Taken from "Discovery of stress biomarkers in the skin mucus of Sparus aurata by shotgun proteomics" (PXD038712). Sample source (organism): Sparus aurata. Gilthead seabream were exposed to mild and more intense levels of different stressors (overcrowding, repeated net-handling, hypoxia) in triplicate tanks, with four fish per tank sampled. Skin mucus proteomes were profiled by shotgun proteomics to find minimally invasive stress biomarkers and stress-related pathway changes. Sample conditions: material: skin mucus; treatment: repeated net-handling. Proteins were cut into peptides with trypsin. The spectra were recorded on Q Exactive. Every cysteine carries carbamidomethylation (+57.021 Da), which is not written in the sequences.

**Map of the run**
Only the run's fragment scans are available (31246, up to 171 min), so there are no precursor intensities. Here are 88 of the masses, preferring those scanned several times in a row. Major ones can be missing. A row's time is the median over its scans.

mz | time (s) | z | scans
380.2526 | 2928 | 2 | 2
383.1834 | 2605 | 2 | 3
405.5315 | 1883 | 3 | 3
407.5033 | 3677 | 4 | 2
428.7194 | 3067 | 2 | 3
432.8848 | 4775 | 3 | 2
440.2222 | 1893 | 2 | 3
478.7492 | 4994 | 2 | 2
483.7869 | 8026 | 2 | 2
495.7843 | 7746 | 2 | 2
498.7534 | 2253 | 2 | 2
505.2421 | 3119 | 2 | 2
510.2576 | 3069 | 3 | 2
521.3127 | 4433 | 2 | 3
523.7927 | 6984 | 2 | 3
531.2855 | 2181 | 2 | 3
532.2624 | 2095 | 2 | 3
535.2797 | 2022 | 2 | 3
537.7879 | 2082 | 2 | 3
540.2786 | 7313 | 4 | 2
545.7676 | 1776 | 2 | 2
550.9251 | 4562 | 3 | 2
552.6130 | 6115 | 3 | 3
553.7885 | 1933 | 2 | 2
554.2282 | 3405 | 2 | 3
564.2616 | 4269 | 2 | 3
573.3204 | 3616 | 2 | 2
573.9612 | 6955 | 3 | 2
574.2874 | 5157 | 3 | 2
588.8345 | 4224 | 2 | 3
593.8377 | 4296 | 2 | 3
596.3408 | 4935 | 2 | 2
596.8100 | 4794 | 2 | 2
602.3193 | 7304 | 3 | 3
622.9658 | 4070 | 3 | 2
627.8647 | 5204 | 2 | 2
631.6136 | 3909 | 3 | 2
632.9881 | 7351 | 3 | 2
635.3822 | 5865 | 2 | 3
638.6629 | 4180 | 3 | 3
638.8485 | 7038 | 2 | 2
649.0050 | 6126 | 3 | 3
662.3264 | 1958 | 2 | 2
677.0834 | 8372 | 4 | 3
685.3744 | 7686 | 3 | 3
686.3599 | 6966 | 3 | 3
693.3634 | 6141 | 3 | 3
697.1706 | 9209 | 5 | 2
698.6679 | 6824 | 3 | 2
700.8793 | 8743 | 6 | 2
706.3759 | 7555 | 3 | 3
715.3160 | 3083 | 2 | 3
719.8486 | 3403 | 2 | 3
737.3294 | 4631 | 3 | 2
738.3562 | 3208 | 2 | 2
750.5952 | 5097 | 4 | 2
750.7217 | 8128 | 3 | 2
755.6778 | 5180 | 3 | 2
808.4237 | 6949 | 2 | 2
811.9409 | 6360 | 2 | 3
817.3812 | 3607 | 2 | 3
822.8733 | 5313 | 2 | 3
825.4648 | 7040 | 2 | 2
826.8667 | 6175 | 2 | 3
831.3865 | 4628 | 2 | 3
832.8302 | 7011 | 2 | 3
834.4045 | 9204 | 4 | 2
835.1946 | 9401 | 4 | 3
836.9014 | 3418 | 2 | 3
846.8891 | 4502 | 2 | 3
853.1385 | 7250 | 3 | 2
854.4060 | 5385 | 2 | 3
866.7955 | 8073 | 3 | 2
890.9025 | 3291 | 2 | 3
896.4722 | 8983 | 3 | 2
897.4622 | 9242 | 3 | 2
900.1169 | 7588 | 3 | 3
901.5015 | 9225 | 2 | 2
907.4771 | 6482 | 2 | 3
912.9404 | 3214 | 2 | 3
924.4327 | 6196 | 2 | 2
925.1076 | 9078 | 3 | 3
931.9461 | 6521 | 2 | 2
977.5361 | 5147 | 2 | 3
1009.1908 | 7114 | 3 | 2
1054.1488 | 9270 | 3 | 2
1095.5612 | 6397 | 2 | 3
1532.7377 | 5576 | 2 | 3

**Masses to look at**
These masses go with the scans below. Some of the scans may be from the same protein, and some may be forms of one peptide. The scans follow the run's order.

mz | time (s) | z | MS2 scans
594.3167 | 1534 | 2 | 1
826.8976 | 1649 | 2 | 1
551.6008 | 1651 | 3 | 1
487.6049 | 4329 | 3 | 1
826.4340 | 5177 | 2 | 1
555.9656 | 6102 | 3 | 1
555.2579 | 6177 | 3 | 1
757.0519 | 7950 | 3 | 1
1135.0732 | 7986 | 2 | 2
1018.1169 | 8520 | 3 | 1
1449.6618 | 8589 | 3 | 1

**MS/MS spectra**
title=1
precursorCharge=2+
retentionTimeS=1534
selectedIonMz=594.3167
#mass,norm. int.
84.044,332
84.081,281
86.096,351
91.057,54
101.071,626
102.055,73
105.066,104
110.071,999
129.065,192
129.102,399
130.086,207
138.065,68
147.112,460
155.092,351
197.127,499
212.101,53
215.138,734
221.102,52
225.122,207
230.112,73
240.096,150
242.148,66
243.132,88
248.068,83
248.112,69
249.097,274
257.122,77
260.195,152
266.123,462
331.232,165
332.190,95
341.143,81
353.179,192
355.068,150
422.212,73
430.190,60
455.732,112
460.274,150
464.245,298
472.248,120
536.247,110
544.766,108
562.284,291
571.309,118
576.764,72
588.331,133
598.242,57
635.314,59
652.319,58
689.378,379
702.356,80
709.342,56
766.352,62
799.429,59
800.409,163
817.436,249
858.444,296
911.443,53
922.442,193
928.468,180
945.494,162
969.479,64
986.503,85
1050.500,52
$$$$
Likeliest peptide: EIQQTQEALK
Match confidence: confident, 99%
From: a variant or close relative of Septin-type G domain-containing protein (A0A671WIY5)
Fragment matches: Imm-E-H2O at 84.044, Imm-K-NH3 at 84.081, Imm-L/I at 86.096, Imm-Q at 101.071, a1 at 102.055, y1-H2O at 129.102, y1-NH3 at 130.086, y1 at 147.112, a2 at 215.138, b2-H2O at 225.122, b2 at 243.132, y2 at 260.195, y3 at 331.232, b3-H2O at 353.179, int(TQEA) at 430.190, y4 at 460.274, y8-H2O^2+ at 464.245, y5-NH3 at 571.309, y5 at 588.331, y6 at 689.378, y7-H2O at 799.429, y7-NH3 at 800.409, y7 at 817.436, y8-NH3 at 928.468, y8 at 945.494

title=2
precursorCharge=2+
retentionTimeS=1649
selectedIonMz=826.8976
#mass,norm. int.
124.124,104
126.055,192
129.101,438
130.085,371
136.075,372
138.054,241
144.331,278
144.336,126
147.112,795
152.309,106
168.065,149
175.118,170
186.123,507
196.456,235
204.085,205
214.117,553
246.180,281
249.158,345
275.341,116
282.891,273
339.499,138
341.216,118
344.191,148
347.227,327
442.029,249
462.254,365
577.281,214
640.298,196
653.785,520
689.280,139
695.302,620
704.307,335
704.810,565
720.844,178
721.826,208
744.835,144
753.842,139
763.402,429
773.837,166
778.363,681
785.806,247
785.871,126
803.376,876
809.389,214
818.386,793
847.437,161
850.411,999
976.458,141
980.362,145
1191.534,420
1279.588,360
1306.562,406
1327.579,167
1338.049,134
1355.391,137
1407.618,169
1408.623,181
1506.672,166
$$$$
Likeliest peptide: NVIHDRDPEDDTVK
Match confidence: confident, 98%
From: Annexin (LOC115592787, A0A671XRZ8)
Fragment matches: y1-H2O at 129.101, y1-NH3 at 130.085, y1 at 147.112, a2 at 186.123, b2 at 214.117, y2 at 246.180, y3 at 347.227, y4 at 462.254, y5 at 577.281, b11^2+ at 653.785, b12-H2O^2+ at 695.302, b12^2+ at 704.307, b12^2+ isotope at 704.810, b13-H2O^2+ at 744.835, b13^2+ at 753.842, y7 at 803.376, prec-NH3^2+ at 818.386, b7 at 850.411, b10 at 1191.534, b11 at 1306.562, b12 at 1407.618, b12 isotope at 1408.623, b13 at 1506.672

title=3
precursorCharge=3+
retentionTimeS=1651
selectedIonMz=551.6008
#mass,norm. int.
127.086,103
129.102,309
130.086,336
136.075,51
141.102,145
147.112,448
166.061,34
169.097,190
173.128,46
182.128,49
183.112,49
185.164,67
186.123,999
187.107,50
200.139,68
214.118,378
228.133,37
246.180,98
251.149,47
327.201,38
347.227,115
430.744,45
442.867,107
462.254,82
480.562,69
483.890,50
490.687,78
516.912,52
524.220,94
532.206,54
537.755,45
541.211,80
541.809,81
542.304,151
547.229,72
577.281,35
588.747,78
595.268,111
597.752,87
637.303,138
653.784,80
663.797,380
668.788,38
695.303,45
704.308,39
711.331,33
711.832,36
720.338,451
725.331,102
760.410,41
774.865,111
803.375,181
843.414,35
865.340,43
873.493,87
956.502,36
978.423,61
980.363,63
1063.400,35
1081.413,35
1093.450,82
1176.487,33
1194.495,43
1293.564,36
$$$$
Same neutral mass as scan 2, in a different charge state and at about the same time. The peaks in common include that scan's b11^2+, b12^2+, y1, y2, y3, y4, y5 and y7.
Likeliest peptide: NVIHDRDPEDDTVK
Match confidence: confident, 99%
From: Annexin (LOC115592787, A0A671XRZ8)
Fragment matches: y1-H2O at 129.102, y1-NH3 at 130.086, y1 at 147.112, a2 at 186.123, b2 at 214.118, y2 at 246.180, int(IH) at 251.149, b3 at 327.201, y3 at 347.227, y11^3+ at 442.867, y4 at 462.254, y12^3+ at 480.562, int(HDRD) at 524.220, y9^2+ at 537.755, y5 at 577.281, y10^2+ at 595.268, b11^2+ at 653.784, y11^2+ at 663.797, b12-H2O^2+ at 695.303, b12^2+ at 704.308, y12-H2O^2+ at 711.331, y12-NH3^2+ at 711.832, y12^2+ at 720.338, y7 at 803.375

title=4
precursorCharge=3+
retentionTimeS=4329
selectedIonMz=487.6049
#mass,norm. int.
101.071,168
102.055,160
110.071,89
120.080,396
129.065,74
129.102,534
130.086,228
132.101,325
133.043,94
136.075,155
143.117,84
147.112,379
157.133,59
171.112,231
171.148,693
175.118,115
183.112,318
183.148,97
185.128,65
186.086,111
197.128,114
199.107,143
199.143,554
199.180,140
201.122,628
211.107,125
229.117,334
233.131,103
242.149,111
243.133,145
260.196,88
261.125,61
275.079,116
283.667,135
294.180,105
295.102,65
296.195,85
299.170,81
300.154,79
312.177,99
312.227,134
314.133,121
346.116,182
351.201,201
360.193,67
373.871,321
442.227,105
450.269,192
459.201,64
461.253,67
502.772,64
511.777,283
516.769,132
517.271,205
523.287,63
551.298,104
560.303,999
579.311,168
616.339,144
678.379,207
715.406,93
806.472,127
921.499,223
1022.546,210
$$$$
Likeliest peptide: EVIPTDKVEVGFK
Match confidence: confident, 99%
From: Malate dehydrogenase (MDH1, A0A671TE49)
Fragment matches: a1 at 102.055, Imm-F at 120.080, y1-H2O at 129.102, y1-NH3 at 130.086, y1 at 147.112, int(PT-CO) at 171.112, int(PT) at 199.107, a2 at 201.122, b2-H2O at 211.107, b2 at 229.117, y2 at 294.180, int(PTD) at 314.133, y3 at 351.201, y10^3+ at 373.871, int(PTDK) at 442.227, y4 at 450.269, y8^2+ at 461.253, y9-H2O^2+ at 502.772, y9^2+ at 511.777, y10-H2O^2+ at 551.298, y10^2+ at 560.303, y5 at 579.311, y6 at 678.379, y7 at 806.472, y8 at 921.499, y9 at 1022.546

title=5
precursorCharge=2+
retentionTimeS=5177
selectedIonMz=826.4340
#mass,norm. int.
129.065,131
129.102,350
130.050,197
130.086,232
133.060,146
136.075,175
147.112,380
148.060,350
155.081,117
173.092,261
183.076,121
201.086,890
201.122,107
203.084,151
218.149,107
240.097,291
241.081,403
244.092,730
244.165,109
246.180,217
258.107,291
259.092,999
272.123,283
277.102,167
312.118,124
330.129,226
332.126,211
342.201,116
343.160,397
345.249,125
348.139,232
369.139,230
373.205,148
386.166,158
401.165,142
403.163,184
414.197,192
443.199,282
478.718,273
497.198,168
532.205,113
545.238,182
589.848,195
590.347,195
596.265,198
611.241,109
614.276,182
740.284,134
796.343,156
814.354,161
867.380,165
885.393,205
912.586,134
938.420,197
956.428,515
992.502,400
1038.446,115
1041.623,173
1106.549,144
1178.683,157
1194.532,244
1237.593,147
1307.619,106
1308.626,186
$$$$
Likeliest peptide: SDDGVHEINAVGLVVK
Match confidence: confident, 99%
From: Septin-type G domain-containing protein (A0A671WIY5)
Fragment matches: y1-H2O at 129.102, y1-NH3 at 130.086, y1 at 147.112, y2 at 246.180, y3 at 345.249, y11^2+ at 589.848, y11^2+ isotope at 590.347, b6 at 611.241, b7 at 740.284, y9 at 912.586, b10 at 1038.446, y10 at 1041.623, y11 at 1178.683, b12 at 1194.532, b13 at 1307.619

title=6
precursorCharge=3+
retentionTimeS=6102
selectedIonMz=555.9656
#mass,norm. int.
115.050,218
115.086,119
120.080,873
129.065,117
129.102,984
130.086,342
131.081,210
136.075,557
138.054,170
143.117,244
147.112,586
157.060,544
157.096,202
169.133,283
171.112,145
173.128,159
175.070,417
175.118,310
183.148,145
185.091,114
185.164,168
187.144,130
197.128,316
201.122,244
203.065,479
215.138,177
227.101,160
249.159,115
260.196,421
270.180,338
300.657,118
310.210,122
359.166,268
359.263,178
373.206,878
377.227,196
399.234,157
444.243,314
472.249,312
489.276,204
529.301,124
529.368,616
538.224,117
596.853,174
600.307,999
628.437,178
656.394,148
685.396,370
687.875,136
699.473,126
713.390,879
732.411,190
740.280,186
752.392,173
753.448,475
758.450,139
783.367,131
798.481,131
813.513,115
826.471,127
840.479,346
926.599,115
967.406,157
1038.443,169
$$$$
Likeliest peptide: SDDGVHEINAVGLVLK
Match confidence: confident, 99%
From: a variant or close relative of Septin-type G domain-containing protein (A0A671WIY5)
Fragment matches: y1-H2O at 129.102, y1-NH3 at 130.086, y1 at 147.112, a2 at 175.070, b2 at 203.065, y2 at 260.196, int(VGL) at 270.180, y3 at 359.263, y5 at 529.368, y11^2+ at 596.853, y6 at 628.437, y7 at 699.473, y14^2+ at 732.411, b7 at 740.280, y8 at 813.513, y9 at 926.599, b9 at 967.406, b10 at 1038.443

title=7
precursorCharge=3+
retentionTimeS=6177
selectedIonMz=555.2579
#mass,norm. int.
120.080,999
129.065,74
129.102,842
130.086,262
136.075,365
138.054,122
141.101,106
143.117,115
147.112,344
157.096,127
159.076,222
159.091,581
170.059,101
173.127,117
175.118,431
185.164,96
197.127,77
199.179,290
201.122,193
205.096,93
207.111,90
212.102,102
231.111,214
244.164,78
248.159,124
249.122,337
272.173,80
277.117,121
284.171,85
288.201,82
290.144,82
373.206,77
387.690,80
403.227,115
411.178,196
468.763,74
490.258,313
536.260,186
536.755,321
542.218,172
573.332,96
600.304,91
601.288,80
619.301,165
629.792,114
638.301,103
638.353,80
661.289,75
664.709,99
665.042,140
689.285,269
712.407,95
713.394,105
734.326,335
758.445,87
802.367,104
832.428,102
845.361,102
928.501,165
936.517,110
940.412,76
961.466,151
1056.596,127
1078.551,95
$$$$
Likeliest peptide: CLHMFLQDESIDR
Match confidence: confident, 99%
From: Sorting nexin 12 (SNX12, A0A671VAL4)
Fragment matches: Imm-F at 120.080, y1 at 175.118, y2 at 290.144, y3 at 403.227, b3 at 411.178, y4 at 490.258, b4 at 542.218, y5-H2O at 601.288, y5 at 619.301, a5 at 661.289, b5 at 689.285, y6 at 734.326, b6 at 802.367, y7-NH3 at 845.361

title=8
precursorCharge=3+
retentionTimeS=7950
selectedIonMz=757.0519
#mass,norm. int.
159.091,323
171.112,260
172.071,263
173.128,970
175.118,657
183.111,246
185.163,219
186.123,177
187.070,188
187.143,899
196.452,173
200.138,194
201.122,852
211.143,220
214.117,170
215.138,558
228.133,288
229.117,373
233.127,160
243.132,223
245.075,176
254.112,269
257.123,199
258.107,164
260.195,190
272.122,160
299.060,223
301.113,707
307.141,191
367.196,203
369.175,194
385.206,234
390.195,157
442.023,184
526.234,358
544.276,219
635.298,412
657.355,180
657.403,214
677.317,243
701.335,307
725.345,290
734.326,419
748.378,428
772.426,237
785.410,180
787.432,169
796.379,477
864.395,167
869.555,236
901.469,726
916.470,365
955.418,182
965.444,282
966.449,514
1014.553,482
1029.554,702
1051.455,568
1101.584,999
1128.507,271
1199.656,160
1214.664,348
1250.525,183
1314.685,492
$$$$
Likeliest peptide: TLPYSLTIIDTPGYGATDGADK
Match confidence: tentative, 60%
Also possible: another sequence or form (tentative, 40%)
From: Septin-type G domain-containing protein (A0A671WIY5), if the peptide is right
Fragment matches: a2 at 187.143, b2 at 215.138, y4 at 390.195, y11^2+ at 526.234, b5-H2O at 544.276, b6-H2O at 657.355, y8 at 734.326, y11 at 1051.455
Apparently also in the isolation window: TVDGILEQIELER [z=2] - y1 at 175.118, b2 at 201.122, y7 at 916.470, y8 at 1029.554, y10 at 1199.656, y11 at 1314.685

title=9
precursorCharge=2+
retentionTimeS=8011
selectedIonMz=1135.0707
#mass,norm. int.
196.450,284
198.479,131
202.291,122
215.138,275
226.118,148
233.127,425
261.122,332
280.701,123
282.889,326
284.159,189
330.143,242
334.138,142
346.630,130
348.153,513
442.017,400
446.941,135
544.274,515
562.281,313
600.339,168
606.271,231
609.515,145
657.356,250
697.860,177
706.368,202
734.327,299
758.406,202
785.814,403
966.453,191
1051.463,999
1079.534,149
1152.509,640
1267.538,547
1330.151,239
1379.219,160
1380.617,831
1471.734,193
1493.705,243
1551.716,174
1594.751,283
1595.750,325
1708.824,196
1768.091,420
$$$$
Likeliest peptide: TLPYSLTIIDTPGYGATDGADK
Match confidence: fairly confident, 90%
From: Septin-type G domain-containing protein (A0A671WIY5)
Fragment matches: b2 at 215.138, int(PY-CO) at 233.127, int(PY) at 261.122, int(PYS-H2O) at 330.143, int(PYS) at 348.153, b5-H2O at 544.274, b5 at 562.281, y6 at 606.271, b6-H2O at 657.356, y8 at 734.327, b7-H2O at 758.406, y11 at 1051.463, y12 at 1152.509, y13 at 1267.538, y14 at 1380.617, y15 at 1493.705, y16 at 1594.751, y16 isotope at 1595.750

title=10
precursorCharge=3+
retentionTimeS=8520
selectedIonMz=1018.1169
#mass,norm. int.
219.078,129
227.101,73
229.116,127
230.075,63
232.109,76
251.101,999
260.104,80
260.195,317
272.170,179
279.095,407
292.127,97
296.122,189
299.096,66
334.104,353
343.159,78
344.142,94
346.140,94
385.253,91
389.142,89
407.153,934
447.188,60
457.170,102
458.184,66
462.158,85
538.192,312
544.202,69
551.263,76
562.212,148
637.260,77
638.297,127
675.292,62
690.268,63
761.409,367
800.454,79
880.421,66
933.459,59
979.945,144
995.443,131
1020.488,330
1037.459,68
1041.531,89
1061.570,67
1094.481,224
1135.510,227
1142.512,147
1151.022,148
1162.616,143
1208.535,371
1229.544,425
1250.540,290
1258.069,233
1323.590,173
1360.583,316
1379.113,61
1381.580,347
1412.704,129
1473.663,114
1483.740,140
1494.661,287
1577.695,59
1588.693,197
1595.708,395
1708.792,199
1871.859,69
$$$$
Likeliest peptide: DYQMVDINDSYLTLMDDSGDTREDLK
Match confidence: confident, 99%
From: Eukaryotic translation initiation factor 5A (eif5a2, A0A671YTM4)
Fragment matches: int(DI) at 229.116, int(ND) at 230.075, int(QM-CO) at 232.109, a2 at 251.101, int(QM) at 260.104, y2 at 260.195, b2 at 279.095, int(YQ) at 292.127, int(DIN) at 343.159, int(MVD) at 346.140, b3-H2O at 389.142, b3 at 407.153, int(DIND) at 458.184, b4 at 538.192, b5 at 637.260, y6 at 761.409, y8 at 933.459, y17^2+ at 979.945, y9 at 1020.488, y18^2+ at 1037.459, y19^2+ at 1094.481, y10 at 1135.510, y20-NH3^2+ at 1142.512, y20^2+ at 1151.022, y21^2+ at 1208.535, y11 at 1250.540, y22^2+ at 1258.069, y23^2+ at 1323.590, y24-NH3^2+ at 1379.113, y12 at 1381.580, y13 at 1494.661, y14-H2O at 1577.695, y14 at 1595.708, y15 at 1708.792, y16 at 1871.859
Apparently also in the isolation window: IYEAHVGIASPESTIASYTNFTTNVLPR [z=3] - y2 at 272.170, y3 at 385.253, y7 at 800.454, b10 at 1041.531, y9 at 1061.570, y10 at 1162.616, y12 at 1412.704, y13 at 1483.740

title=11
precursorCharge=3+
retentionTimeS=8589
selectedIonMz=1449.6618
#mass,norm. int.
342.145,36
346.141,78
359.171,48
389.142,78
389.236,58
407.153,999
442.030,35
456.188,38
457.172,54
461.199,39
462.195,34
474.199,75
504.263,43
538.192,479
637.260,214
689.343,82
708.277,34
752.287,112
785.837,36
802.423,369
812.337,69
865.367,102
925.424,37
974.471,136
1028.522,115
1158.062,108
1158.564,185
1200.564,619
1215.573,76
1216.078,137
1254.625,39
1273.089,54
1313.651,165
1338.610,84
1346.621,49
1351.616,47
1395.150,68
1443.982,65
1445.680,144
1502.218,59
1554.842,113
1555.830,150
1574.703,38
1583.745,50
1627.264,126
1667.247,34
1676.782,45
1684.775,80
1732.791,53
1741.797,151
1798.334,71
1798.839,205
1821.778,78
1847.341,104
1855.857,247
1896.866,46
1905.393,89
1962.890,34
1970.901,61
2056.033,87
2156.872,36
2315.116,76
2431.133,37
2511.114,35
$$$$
Compared with scan 10, this peptide measures about 1294.63 Da heavier. The peaks in common include scan 10's b3, b4 and b5. Shifted by that mass, divided by the ion's charge: that scan's y6 to 2056.033 (y18 here), y9 to 2315.116 (y21 here), y17^2+ to 1627.264 (y29^2+ here), y18^2+ to 1684.775 (y30^2+ here), y19^2+ to 1741.797 (y31^2+ here).
Likeliest peptide: DYQMVDINDSYLTLMDDSGDTREDLKLPEGDLGQDIEK
Match confidence: confident, 99%
From: Eukaryotic translation initiation factor 5A (eif5a2, A0A671YTM4)
Fragment matches: int(MVD) at 346.141, int(QMV) at 359.171, b3-H2O at 389.142, y3 at 389.236, b3 at 407.153, int(QMVD) at 474.199, y4 at 504.263, b4 at 538.192, b5 at 637.260, y6 at 689.343, b6 at 752.287, y7 at 802.423, b7 at 865.367, y9 at 974.471, y18^2+ at 1028.522, y21^2+ at 1158.062, y21^2+ isotope at 1158.564, y11 at 1200.564, y22^2+ at 1215.573, y22^2+ isotope at 1216.078, y23^2+ at 1273.089, y12 at 1313.651, y24^2+ at 1338.610, y25^2+ at 1395.150, prec-NH3^3+ at 1443.982, y26^2+ at 1445.680, y27^2+ at 1502.218, y28^2+ at 1583.745, y29^2+ at 1627.264, y30^2+ at 1684.775, y31-H2O^2+ at 1732.791, y31^2+ at 1741.797, y32^2+ at 1798.334, y32^2+ isotope at 1798.839, y33-NH3^2+ at 1847.341, y33^2+ at 1855.857, y34-NH3^2+ at 1896.866, y34^2+ at 1905.393, y35^2+ at 1970.901, y18 at 2056.033, y21 at 2315.116

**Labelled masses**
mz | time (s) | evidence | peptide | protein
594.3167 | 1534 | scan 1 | EIQQTQEALK | a variant or close relative of Septin-type G domain-containing protein (A0A671WIY5)
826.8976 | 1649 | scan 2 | NVIHDRDPEDDTVK | Annexin (A0A671XRZ8)
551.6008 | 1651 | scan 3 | NVIHDRDPEDDTVK | Annexin (A0A671XRZ8)
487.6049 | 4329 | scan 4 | EVIPTDKVEVGFK | MDH1
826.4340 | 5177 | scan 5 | SDDGVHEINAVGLVVK | Septin-type G domain-containing protein (A0A671WIY5)
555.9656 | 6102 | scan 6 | SDDGVHEINAVGLVLK | a variant or close relative of Septin-type G domain-containing protein (A0A671WIY5)
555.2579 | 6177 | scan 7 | CLHMFLQDESIDR | SNX12
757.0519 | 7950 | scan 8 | TLPYSLTIIDTPGYGATDGADK (uncertain) | Septin-type G domain-containing protein (A0A671WIY5), if the peptide is right
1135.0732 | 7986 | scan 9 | TLPYSLTIIDTPGYGATDGADK | Septin-type G domain-containing protein (A0A671WIY5)
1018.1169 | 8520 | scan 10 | DYQMVDINDSYLTLMDDSGDTREDLK | eif5a2
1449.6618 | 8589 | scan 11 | DYQMVDINDSYLTLMDDSGDTREDLKLPEGDLGQDIEK | eif5a2

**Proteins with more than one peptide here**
- Scans 1, 5, 6 and 9: 4 peptides of Septin-type G domain-containing protein (A0A671WIY5) or of its close relatives. Scan 8 may belong here too.
- Scans 10 and 11: 2 peptides of Eukaryotic translation initiation factor 5A (eif5a2, A0A671YTM4). These scans cover residues 89-126 of its 154 residues.